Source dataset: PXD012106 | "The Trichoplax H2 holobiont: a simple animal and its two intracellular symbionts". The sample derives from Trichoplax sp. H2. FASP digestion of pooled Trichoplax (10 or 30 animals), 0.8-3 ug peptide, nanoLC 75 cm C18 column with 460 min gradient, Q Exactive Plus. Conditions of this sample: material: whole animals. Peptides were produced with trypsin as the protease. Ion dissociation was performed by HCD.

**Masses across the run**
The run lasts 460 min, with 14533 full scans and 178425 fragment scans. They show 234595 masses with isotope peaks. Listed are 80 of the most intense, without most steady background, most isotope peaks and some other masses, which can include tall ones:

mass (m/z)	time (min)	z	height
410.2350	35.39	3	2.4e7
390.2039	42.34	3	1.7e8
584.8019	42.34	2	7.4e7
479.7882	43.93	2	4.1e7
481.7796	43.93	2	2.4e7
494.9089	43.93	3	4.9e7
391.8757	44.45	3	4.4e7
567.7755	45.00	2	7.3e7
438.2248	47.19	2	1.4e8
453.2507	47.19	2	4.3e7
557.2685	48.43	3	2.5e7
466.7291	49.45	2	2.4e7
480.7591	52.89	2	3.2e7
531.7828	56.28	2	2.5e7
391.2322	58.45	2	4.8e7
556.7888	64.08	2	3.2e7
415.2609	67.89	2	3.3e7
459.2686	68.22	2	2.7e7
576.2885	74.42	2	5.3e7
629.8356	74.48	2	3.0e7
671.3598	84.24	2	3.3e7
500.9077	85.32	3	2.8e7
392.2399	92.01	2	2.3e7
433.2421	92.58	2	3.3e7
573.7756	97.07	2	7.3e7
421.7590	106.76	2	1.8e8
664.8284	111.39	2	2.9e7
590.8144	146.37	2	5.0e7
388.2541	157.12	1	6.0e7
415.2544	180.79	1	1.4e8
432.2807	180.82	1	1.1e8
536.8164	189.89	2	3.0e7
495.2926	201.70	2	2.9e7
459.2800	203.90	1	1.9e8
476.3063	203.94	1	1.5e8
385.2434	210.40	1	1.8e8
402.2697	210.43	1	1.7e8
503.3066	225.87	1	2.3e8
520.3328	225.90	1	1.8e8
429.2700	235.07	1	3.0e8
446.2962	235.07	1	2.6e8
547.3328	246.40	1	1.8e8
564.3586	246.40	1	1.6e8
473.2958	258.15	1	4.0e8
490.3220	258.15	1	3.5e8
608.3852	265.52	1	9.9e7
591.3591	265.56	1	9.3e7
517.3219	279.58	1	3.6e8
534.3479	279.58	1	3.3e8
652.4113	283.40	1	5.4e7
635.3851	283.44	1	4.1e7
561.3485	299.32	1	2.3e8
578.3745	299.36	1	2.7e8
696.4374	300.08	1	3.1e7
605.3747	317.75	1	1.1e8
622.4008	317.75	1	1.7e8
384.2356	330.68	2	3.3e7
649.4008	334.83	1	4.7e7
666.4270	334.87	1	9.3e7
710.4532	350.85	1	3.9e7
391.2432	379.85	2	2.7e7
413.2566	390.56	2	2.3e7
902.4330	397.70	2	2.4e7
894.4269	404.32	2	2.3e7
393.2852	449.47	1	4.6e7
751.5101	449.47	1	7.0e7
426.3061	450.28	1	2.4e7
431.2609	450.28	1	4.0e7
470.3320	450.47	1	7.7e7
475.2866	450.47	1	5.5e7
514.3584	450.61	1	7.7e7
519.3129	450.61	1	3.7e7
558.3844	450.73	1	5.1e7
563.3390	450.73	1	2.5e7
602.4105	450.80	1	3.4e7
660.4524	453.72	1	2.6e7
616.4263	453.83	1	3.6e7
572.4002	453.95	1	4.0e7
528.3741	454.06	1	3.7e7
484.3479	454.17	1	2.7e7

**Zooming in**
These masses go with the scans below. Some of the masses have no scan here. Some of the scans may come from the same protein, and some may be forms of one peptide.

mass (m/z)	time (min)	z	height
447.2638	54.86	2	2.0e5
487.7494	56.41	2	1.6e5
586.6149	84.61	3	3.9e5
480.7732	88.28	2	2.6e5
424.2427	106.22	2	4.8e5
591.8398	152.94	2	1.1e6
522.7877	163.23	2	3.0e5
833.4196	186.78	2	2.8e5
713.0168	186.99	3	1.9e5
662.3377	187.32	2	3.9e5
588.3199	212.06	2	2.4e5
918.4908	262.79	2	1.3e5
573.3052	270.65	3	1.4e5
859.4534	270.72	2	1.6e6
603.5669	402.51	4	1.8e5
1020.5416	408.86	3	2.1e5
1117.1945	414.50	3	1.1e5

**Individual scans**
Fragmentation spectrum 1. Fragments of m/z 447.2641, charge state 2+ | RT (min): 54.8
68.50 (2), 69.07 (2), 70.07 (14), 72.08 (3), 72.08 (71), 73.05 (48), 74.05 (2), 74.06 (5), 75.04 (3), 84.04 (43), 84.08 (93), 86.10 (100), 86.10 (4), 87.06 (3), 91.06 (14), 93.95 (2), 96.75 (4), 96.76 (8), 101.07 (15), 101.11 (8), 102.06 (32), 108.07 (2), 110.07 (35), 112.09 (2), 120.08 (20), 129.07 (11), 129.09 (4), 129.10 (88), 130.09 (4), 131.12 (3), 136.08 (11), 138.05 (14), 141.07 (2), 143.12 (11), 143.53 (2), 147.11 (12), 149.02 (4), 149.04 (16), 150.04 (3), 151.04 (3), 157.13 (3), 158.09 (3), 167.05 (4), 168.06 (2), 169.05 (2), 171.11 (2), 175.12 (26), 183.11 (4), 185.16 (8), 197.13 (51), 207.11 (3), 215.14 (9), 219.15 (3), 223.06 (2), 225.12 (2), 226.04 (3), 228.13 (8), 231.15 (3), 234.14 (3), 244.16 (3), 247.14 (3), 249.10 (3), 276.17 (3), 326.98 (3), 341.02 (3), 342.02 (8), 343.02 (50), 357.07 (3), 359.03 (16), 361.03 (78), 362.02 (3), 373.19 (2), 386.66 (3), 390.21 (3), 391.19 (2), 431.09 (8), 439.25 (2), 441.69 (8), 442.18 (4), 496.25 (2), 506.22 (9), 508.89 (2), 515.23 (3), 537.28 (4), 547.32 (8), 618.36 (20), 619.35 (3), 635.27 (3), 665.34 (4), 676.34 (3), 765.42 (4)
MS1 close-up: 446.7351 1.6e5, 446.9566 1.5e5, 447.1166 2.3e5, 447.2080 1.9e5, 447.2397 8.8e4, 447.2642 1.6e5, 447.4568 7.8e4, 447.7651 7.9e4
ID: KFASALTR - fairly confident
From: Luciferin 4-monooxygenase (TRIADDRAFT_56202, B3RXG7, Trichoplax adhaerens)
Labelled peaks:
mz,ion
74.06,imm(T)
84.08,imm(K-NH3)
86.10,imm(L/I)
101.11,a1
112.09,imm(R-NH3)
120.08,imm(F)
158.09,y1-NH3
175.12,y1
276.17,b2
547.32,y5
618.36,b6
765.42,y7

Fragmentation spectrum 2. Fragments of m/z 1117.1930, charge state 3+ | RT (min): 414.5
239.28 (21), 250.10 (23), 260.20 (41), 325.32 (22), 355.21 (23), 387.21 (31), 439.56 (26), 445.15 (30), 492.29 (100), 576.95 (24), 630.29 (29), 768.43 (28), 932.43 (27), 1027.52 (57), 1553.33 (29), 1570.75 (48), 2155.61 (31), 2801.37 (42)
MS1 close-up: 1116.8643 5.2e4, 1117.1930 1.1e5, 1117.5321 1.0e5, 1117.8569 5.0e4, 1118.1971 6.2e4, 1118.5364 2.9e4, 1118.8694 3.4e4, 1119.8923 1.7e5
ID: INEC(cam)LLSEYIDVDDVNSDNIMQYITMLK isolated at M+1 - tentative
From: Ras-GAP domain-containing protein (TRIADDRAFT_37304, B3RR54, Trichoplax adhaerens), if the peptide is right
Labelled peaks:
mz,ion
260.20,y2
387.21,C(cam)LL internal
445.15,DVDD internal
492.29,y4
630.29,b5
768.43,y6
1027.52,y8
1570.75,y13

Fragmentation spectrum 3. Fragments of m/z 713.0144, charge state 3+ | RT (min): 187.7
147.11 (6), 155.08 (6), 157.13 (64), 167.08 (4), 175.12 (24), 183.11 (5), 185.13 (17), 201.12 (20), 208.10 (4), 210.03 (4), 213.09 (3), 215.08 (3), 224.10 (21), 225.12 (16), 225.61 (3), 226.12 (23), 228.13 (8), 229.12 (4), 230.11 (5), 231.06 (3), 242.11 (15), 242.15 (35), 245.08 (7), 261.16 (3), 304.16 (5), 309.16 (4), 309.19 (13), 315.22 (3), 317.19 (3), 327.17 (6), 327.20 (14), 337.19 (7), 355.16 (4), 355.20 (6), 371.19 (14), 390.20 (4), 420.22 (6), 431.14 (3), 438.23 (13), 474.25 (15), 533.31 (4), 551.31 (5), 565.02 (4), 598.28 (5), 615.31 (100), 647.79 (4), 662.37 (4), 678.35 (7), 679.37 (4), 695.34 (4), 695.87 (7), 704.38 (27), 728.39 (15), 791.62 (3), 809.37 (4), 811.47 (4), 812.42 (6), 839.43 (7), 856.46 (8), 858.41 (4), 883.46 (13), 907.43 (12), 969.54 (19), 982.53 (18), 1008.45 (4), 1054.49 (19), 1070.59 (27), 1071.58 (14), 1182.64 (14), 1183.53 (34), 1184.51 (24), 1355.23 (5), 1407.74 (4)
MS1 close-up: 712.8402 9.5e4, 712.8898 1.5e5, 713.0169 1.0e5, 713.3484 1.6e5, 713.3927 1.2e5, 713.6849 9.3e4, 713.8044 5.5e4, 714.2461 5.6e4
ID: AIDDEDAPQTVVAMNHIAAR - fairly confident
From: Ras-GAP domain-containing protein (TRIADDRAFT_37304, B3RR54, Trichoplax adhaerens)
Labelled peaks:
mz,ion
157.13,a2
175.12,y1
185.13,b2
309.16,PQT-H2O internal
317.19,y3
327.17,PQT internal
695.87,y13-NH3²⁺
704.38,y13²⁺
812.42,y7
883.46,y8
982.53,y9
1182.64,y11
1407.74,y13
Likely interfering peptide: GPSLTIQIPQENK, 2+, precursor 712.89. Ions: y1 147.11, b2 155.08, b3 242.11, b4 355.20, y3 390.20, y5 615.31, y6 728.39, y7 856.46, y8 969.54, y9 1070.59

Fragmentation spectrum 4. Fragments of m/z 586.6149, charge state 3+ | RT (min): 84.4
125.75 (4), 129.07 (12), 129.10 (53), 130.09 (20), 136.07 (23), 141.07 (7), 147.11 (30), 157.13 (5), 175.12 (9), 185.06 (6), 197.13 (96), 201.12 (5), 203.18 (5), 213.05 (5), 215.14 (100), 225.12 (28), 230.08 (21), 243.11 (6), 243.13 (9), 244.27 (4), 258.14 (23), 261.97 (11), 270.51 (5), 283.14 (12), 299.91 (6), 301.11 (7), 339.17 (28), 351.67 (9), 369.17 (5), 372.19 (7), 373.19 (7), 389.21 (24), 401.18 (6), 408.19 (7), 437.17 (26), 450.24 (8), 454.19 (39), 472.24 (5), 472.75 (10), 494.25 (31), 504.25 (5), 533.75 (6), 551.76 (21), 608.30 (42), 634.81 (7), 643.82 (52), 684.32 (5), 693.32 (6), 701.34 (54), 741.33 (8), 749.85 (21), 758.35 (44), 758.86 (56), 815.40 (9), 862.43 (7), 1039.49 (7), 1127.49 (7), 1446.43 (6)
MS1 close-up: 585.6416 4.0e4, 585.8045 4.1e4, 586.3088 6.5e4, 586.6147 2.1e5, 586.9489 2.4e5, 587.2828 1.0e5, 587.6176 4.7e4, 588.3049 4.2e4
ID: ELNDALDREPTDNQK - confident
From: Ras-GAP domain-containing protein (TRIADDRAFT_37304, B3RR54, Trichoplax adhaerens)
Labelled peaks:
mz,ion
129.10,y1-H2O
130.09,y1-NH3
147.11,y1
215.14,a2
225.12,b2-H2O
230.08,ND internal
243.11,NQ internal
243.13,b2
258.14,y2-NH3
301.11,NDA internal
339.17,b3-H2O
351.67,y6²⁺
372.19,y3-NH3
389.21,y3
401.18,DRE internal
454.19,b4-H2O
494.25,y8²⁺
504.25,y4
551.76,y9²⁺
608.30,y10²⁺
634.81,y11-H2O²⁺
643.82,y11²⁺
684.32,y6-H2O
701.34,y12²⁺
749.85,y13-NH3²⁺
758.35,y13²⁺
758.86,y13²⁺ M+1

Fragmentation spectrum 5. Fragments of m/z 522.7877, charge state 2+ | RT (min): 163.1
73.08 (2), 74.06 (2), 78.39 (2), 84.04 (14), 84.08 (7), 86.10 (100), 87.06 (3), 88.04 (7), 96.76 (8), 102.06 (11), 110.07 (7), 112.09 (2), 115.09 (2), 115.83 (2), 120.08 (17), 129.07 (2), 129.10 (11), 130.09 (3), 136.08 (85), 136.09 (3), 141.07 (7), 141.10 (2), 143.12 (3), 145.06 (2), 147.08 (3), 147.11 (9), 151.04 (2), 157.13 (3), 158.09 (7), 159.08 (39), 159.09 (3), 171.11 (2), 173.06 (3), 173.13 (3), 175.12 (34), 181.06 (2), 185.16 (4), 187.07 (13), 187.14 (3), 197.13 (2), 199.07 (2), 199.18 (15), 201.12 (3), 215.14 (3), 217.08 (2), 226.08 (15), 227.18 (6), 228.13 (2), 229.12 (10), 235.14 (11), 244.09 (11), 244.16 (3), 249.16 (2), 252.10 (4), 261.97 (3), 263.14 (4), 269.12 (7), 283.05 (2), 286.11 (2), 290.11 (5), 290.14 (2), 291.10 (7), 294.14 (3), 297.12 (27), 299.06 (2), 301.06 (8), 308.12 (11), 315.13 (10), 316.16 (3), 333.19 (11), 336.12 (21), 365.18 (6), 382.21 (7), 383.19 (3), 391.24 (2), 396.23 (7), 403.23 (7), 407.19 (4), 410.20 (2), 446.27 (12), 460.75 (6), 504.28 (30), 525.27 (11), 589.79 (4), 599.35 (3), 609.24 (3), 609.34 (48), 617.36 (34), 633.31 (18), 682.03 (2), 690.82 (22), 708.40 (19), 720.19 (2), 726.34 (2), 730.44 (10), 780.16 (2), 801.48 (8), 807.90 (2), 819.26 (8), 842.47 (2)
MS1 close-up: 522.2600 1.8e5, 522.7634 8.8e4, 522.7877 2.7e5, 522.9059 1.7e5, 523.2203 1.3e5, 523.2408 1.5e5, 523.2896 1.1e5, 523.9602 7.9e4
ID: ENALLTLDR - confident
From: Ras-GAP domain-containing protein (TRIADDRAFT_37304, B3RR54, Trichoplax adhaerens)
Labelled peaks:
mz,ion
74.06,imm(T)
84.04,imm(E-H2O)
86.10,imm(L/I)
87.06,imm(N)
88.04,imm(D)
102.06,a1
112.09,imm(R-NH3)
158.09,y1-NH3
175.12,y1
226.08,b2-H2O
244.09,b2
290.14,y2
297.12,b3-H2O
315.13,b3
403.23,y3
410.20,b4-H2O
504.28,y4
599.35,y5-H2O
617.36,y5
730.44,y6
801.48,y7

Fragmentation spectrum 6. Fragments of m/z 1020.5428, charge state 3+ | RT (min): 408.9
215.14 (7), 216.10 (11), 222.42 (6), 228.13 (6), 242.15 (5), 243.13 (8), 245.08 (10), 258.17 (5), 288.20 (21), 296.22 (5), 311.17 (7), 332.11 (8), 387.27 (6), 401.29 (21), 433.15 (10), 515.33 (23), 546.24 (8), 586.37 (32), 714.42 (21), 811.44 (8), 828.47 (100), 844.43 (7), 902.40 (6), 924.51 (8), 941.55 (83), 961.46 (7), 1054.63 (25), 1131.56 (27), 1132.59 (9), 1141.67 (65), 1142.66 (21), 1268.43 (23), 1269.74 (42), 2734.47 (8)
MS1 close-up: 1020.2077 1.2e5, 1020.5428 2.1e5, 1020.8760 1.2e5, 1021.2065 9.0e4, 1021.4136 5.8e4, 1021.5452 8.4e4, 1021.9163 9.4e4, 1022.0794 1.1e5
ID: VVINGYGEEGLLTSDEIQSLINQANLLR isolated at M+1 - fairly confident
From: Ras-GAP domain-containing protein (TRIADDRAFT_37304, B3RR54, Trichoplax adhaerens)
Labelled peaks:
mz,ion
215.14,LT internal
216.10,QS internal
228.13,IN internal
242.15,IQ internal
243.13,EI internal
245.08,DE internal
258.17,y4²⁺
288.20,y2
332.11,SDE internal
401.29,y3
433.15,TSDE internal
515.33,y4
586.37,y5
714.42,y6
811.44,y7-NH3
828.47,y7
924.51,y8-NH3
941.55,y8
961.46,b9
1054.63,y9
1131.56,b11
1141.67,y10
1269.74,y11

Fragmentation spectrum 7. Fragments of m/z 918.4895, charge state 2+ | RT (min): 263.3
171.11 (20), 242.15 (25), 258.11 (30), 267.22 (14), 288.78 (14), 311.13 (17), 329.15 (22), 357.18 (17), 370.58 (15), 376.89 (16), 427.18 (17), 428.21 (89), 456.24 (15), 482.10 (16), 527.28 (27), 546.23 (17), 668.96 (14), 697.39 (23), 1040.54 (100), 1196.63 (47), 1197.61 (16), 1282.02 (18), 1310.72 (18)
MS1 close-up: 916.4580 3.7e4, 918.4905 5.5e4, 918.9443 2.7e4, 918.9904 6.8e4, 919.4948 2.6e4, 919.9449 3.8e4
ID: VADAAVIGVPDVDAGELPK - fairly confident
From: Luciferin 4-monooxygenase (TRIADDRAFT_56202, B3RXG7, Trichoplax adhaerens)
Labelled peaks:
mz,ion
171.11,b2
242.15,AAV internal
258.11,ADA internal
329.15,ADAA internal
357.18,b4
427.18,PDVD internal
428.21,b5
527.28,b6
697.39,b8
1040.54,y10
1196.63,y12

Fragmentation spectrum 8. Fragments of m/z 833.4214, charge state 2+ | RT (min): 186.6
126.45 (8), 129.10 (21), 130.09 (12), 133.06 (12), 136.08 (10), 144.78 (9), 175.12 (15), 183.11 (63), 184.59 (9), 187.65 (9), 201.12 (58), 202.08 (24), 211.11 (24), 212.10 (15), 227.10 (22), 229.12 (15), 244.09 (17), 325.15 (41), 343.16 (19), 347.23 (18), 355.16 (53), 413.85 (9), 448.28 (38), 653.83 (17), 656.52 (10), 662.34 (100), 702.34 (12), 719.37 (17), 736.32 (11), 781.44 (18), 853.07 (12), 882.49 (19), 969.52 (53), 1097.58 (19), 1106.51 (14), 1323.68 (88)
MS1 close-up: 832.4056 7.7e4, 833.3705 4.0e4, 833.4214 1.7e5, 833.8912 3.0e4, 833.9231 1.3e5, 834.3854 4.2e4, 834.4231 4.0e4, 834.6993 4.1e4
ID: EVNPEQSTGYLTSLK - confident
From: Ras-GAP domain-containing protein (TRIADDRAFT_37304, B3RR54, Trichoplax adhaerens)
Labelled peaks:
mz,ion
129.10,y1-H2O
130.09,y1-NH3
136.08,imm(Y)
201.12,a2
211.11,b2-H2O
212.10,NP internal
227.10,PE internal
229.12,b2
325.15,b3-H2O
343.16,b3
347.23,y3
355.16,PEQ internal
448.28,y4
653.83,y12-NH3²⁺
662.34,y12²⁺
781.44,y7
882.49,y8
969.52,y9
1097.58,y10
1323.68,y12

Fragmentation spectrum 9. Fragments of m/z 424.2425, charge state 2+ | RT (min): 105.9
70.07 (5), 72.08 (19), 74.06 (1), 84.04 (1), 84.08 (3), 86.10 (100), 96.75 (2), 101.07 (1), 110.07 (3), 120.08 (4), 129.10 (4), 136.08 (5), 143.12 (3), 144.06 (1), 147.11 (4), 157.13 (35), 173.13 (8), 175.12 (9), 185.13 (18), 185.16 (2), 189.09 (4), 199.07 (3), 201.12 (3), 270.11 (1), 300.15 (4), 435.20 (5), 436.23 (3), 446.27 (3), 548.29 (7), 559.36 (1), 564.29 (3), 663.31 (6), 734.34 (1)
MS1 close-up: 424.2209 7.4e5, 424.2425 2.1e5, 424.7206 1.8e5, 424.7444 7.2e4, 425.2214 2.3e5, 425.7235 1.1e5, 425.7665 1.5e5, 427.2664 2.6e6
ID: LAVQFNR - fairly confident
From: Ras-GAP domain-containing protein (TRIADDRAFT_37304, B3RR54, Trichoplax adhaerens)
Labelled peaks:
mz,ion
72.08,imm(V)
84.04,imm(Q-NH3)
86.10,imm(L/I)
101.07,imm(Q)
120.08,imm(F)
157.13,a2
175.12,y1
185.13,b2
436.23,y3
564.29,y4
Likely interfering peptide: LADLMER, 2+, precursor 424.22. Ions: b3 300.15, y3 435.20, y4 548.29, y5 663.31

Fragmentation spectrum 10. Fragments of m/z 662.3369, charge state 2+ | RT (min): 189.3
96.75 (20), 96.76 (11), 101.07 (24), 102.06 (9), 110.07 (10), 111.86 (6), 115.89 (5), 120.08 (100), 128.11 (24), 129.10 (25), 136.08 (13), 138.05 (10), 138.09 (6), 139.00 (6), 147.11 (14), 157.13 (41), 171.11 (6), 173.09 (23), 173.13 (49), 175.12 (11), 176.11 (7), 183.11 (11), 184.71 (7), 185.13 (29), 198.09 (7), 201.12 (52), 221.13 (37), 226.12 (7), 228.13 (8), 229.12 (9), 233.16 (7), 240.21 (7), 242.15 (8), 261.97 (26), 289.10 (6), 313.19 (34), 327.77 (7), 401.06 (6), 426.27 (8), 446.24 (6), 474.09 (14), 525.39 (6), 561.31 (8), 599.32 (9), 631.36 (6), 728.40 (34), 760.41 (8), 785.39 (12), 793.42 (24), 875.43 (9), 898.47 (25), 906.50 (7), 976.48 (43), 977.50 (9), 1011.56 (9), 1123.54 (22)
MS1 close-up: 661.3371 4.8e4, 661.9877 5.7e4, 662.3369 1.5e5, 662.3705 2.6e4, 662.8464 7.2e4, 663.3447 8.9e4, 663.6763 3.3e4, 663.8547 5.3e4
ID: VTFTDEEILEK - confident
From: Ras-GAP domain-containing protein (TRIADDRAFT_37304, B3RR54, Trichoplax adhaerens)
Labelled peaks:
mz,ion
102.06,imm(E)
120.08,imm(F)
129.10,y1-H2O
147.11,y1
173.13,a2
183.11,b2-H2O
201.12,b2
631.36,y5
760.41,y6
875.43,y7
976.48,y8
1123.54,y9

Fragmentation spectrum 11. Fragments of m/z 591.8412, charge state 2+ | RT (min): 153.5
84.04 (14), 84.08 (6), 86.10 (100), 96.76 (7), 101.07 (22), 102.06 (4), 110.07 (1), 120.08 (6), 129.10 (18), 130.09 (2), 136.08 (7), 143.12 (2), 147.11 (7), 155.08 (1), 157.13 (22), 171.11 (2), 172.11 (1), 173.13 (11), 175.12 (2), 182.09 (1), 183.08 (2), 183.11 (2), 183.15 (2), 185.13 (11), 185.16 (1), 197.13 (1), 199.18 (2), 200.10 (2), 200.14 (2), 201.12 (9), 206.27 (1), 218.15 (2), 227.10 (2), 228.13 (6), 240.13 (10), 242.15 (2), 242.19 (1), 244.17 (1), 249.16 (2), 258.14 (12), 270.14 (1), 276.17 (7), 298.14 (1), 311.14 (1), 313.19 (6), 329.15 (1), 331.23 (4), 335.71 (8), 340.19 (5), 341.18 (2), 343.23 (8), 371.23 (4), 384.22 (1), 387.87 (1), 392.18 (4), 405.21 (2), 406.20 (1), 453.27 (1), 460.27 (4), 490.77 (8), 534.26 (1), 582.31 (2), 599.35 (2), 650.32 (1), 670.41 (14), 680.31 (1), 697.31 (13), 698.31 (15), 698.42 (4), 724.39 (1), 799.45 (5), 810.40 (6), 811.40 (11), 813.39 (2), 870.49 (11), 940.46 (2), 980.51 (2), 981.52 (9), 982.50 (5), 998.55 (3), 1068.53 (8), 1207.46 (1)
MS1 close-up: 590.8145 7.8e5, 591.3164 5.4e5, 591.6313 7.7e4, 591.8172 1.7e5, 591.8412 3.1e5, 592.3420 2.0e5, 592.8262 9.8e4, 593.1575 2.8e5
ID: ALQAEPIEIAK - confident
From: Ras-GAP domain-containing protein (TRIADDRAFT_37304, B3RR54, Trichoplax adhaerens)
Labelled peaks:
mz,ion
84.04,imm(E-H2O)
84.08,imm(K-NH3)
86.10,imm(L/I)
101.07,imm(Q)
102.06,imm(E)
129.10,y1-H2O
130.09,y1-NH3
147.11,y1
157.13,a2
172.11,QA-CO internal
185.13,b2
200.10,QA internal
200.14,y2-H2O
201.12,y2-NH3
218.15,y2
227.10,EP internal
242.15,LQ internal
298.14,AEP internal
311.14,QAE-H2O internal
313.19,b3
329.15,QAE internal
331.23,y3
335.71,y6²⁺
340.19,EPI internal
384.22,b4
453.27,PIEI internal
460.27,y4
490.77,y9-H2O²⁺
670.41,y6
799.45,y7
870.49,y8
981.52,y9-NH3
998.55,y9
Likely interfering peptide: ISGLIYEETR, 2+, precursor 590.81. Ions: y1 175.12, b3 258.14, y2 276.17, b4 371.23, y5 697.31, y6 810.40, y8 980.51

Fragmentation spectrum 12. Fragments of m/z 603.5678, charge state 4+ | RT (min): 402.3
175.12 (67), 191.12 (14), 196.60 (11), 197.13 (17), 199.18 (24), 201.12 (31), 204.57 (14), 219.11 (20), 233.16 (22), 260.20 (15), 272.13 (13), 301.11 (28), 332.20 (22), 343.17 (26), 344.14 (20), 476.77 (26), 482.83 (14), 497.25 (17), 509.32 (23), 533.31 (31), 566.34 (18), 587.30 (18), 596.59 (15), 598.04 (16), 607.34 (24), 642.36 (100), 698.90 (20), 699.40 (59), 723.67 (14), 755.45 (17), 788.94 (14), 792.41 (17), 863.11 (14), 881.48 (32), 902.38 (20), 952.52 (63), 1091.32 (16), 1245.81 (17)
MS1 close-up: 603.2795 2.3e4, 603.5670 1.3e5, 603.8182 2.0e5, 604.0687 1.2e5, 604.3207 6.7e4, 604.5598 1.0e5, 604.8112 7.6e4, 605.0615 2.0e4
ID: ANDITEEEIIAFIASEVGPHKK - fairly confident
From: Luciferin 4-monooxygenase (TRIADDRAFT_56202, B3RXG7, Trichoplax adhaerens)
Labelled peaks:
mz,ion
301.11,b3
332.20,IAF internal
476.77,y9²⁺
509.32,y4
533.31,y10²⁺
566.34,y5
642.36,y12²⁺
698.90,y13²⁺
755.45,y14²⁺
881.48,y8
902.38,b8
952.52,y9

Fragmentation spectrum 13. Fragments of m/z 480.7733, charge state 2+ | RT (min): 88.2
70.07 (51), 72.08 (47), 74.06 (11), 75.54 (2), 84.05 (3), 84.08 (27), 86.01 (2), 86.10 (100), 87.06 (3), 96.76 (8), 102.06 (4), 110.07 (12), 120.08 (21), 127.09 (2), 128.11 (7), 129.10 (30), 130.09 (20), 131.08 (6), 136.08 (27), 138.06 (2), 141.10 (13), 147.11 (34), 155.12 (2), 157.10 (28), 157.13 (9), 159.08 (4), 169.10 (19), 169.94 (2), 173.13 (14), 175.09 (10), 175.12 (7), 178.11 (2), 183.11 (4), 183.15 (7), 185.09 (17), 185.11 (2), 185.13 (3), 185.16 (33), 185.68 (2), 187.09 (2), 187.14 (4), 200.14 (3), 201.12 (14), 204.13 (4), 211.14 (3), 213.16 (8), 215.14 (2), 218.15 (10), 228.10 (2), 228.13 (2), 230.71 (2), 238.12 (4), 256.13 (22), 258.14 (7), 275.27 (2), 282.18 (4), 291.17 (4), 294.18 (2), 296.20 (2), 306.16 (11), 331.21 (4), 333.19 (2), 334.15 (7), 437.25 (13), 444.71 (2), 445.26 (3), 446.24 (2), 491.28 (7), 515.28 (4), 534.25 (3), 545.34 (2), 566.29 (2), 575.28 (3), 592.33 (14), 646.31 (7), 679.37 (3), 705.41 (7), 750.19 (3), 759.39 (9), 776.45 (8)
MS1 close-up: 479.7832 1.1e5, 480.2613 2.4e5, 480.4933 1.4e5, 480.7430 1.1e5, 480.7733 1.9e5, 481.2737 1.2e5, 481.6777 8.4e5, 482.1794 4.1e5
ID: SPAITSLSGK - confident
From: Ras-GAP domain-containing protein (TRIADDRAFT_37304, B3RR54, Trichoplax adhaerens)
Labelled peaks:
mz,ion
70.07,imm(P)
74.06,imm(T)
84.08,imm(K-NH3)
86.10,imm(L/I)
129.10,y1-H2O
130.09,y1-NH3
141.10,PA-CO internal
147.11,y1
157.10,a2
157.13,AI-CO internal
169.10,PA internal
173.13,SL-CO internal
183.11,SL-H2O internal
185.09,b2
185.13,AI internal
187.14,IT-CO internal
201.12,SL internal
204.13,y2
215.14,IT internal
228.13,a3
238.12,b3-H2O
256.13,b3
258.14,LSG internal
282.18,PAI internal
291.17,y3
437.25,y9²⁺
491.28,y5
592.33,y6
705.41,y7
776.45,y8

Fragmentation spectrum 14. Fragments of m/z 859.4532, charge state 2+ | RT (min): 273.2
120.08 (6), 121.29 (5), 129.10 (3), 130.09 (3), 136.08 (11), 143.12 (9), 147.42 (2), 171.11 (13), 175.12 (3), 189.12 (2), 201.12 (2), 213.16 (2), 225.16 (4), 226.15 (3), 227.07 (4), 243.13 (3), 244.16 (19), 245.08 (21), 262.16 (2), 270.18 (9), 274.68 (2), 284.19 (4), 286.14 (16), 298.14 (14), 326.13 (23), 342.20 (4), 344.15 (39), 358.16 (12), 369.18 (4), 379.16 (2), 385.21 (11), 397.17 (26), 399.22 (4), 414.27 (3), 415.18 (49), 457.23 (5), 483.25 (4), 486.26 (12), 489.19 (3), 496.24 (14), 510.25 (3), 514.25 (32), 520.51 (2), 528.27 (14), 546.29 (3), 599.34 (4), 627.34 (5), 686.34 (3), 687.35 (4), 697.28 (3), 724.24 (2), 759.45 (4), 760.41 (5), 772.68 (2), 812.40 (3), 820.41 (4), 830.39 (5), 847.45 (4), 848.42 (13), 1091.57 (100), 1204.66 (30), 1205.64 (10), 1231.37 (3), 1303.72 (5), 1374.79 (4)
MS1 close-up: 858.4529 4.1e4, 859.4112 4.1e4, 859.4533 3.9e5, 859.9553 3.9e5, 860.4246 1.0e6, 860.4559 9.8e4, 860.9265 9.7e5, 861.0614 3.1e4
ID: EDVAVLPFSSGTTGLPK - confident
From: Luciferin 4-monooxygenase (TRIADDRAFT_56202, B3RXG7, Trichoplax adhaerens)
Labelled peaks:
mz,ion
120.08,imm(F)
129.10,y1-H2O
130.09,y1-NH3
143.12,VA-CO internal
171.11,VA internal
226.15,y2-H2O
227.07,b2-H2O
244.16,y2
245.08,b2
270.18,VAV internal
284.19,AVL internal
286.14,DVA internal
326.13,b3-H2O
344.15,b3
385.21,DVAV internal
397.17,b4-H2O
414.27,y4
415.18,b4
486.26,a5
496.24,b5-H2O
514.25,b5
546.29,y11²⁺
599.34,y6-NH3
627.34,b6
760.41,y8
847.45,y9
1091.57,y11
1204.66,y12
1303.72,y13
1374.79,y14

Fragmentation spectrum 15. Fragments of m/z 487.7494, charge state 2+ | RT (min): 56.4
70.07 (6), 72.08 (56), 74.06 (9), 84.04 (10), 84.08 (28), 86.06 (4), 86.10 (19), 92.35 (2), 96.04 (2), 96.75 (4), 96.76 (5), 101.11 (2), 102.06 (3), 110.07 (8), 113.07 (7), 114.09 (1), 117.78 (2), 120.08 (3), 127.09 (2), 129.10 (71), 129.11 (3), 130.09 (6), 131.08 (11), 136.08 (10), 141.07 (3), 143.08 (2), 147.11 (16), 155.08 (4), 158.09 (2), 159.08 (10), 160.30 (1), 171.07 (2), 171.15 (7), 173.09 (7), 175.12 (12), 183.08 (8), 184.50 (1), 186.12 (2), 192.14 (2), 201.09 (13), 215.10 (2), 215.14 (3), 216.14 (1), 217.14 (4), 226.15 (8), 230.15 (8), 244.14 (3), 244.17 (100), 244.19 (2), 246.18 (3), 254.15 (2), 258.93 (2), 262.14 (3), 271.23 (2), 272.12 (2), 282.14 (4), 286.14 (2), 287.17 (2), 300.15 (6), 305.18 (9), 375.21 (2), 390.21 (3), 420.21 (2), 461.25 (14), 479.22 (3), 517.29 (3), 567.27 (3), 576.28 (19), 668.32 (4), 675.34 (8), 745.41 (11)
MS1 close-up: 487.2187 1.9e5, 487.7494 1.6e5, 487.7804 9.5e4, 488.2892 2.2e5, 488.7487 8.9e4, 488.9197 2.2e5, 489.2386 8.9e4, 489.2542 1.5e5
ID: EAVVDAASGR - confident
From: Luciferin 4-monooxygenase (TRIADDRAFT_56202, B3RXG7, Trichoplax adhaerens)
Labelled peaks:
mz,ion
72.08,imm(V)
84.04,imm(E-H2O)
102.06,a1
129.11,imm(R)
158.09,y1-NH3
173.09,a2
175.12,y1
183.08,b2-H2O
201.09,b2
282.14,b3-H2O
300.15,b3
390.21,y4
461.25,y5
567.27,b6-H2O
576.28,y6
675.34,y7

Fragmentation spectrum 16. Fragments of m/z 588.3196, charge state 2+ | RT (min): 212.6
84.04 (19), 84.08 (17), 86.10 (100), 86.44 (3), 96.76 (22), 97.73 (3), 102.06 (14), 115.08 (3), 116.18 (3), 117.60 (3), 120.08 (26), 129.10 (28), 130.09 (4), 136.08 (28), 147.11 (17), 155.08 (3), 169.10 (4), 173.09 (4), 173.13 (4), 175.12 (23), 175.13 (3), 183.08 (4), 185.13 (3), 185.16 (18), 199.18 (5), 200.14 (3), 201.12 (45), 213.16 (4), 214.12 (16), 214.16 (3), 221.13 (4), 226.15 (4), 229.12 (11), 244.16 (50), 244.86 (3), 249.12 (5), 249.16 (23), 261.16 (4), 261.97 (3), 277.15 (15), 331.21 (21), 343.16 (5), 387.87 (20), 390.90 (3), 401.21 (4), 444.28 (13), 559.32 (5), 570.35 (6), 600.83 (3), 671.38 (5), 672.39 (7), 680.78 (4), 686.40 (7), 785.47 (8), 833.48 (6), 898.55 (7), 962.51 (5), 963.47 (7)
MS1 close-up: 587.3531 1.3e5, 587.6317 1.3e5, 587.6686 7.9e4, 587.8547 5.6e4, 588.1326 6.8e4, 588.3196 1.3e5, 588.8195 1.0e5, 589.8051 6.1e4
ID: GGVEFIESIPK - confident
From: Luciferin 4-monooxygenase (TRIADDRAFT_56202, B3RXG7, Trichoplax adhaerens)
Labelled peaks:
mz,ion
84.04,imm(E-H2O)
84.08,imm(K-NH3)
86.10,imm(L/I)
102.06,imm(E)
120.08,imm(F)
129.10,y1-H2O
130.09,y1-NH3
147.11,y1
214.12,b3
226.15,y2-H2O
244.16,y2
343.16,b4
444.28,y4
686.40,y6
833.48,y7
962.51,y8

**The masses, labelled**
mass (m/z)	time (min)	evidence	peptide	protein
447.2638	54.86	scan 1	KFASALTR	Luciferin 4-monooxygenase (B3RXG7)
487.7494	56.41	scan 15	EAVVDAASGR	Luciferin 4-monooxygenase (B3RXG7)
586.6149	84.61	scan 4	ELNDALDREPTDNQK	Ras-GAP domain-containing protein (B3RR54)
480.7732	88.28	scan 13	SPAITSLSGK	Ras-GAP domain-containing protein (B3RR54)
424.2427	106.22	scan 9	LAVQFNR	Ras-GAP domain-containing protein (B3RR54)
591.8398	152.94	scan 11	ALQAEPIEIAK	Ras-GAP domain-containing protein (B3RR54)
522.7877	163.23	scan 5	ENALLTLDR	Ras-GAP domain-containing protein (B3RR54)
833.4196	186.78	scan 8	EVNPEQSTGYLTSLK	Ras-GAP domain-containing protein (B3RR54)
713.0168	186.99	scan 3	AIDDEDAPQTVVAMNHIAAR	Ras-GAP domain-containing protein (B3RR54)
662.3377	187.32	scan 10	VTFTDEEILEK	Ras-GAP domain-containing protein (B3RR54)
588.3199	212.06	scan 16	GGVEFIESIPK	Luciferin 4-monooxygenase (B3RXG7)
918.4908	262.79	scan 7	VADAAVIGVPDVDAGELPK	Luciferin 4-monooxygenase (B3RXG7)
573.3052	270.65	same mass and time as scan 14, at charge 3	EDVAVLPFSSGTTGLPK	Luciferin 4-monooxygenase (B3RXG7)
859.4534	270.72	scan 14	EDVAVLPFSSGTTGLPK	Luciferin 4-monooxygenase (B3RXG7)
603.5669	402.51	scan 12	ANDITEEEIIAFIASEVGPHKK	Luciferin 4-monooxygenase (B3RXG7)
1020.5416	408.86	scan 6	VVINGYGEEGLLTSDEIQSLINQANLLR isolated at M+1	Ras-GAP domain-containing protein (B3RR54)
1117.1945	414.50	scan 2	INEC(cam)LLSEYIDVDDVNSDNIMQYITMLK isolated at M+1 (uncertain)	Ras-GAP domain-containing protein (B3RR54), if the peptide is right

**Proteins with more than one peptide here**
- Scans 1, 7, 12, 14, 15 and 16: 6 peptides of Luciferin 4-monooxygenase (TRIADDRAFT_56202, B3RXG7, Trichoplax adhaerens). These scans cover residues 32-41, 54-61, 174-190, 447-465, 472-493 and 496-506 of its 531 residues.
- Scans 3, 4, 5, 6, 8, 9, 10, 11 and 13: 9 peptides of Ras-GAP domain-containing protein (TRIADDRAFT_37304, B3RR54, Trichoplax adhaerens). These scans cover residues 136-156, 198-217, 253-295, 430-449, 625-639 and 1004-1010 of its 1612 residues. Scan 2 may belong here too.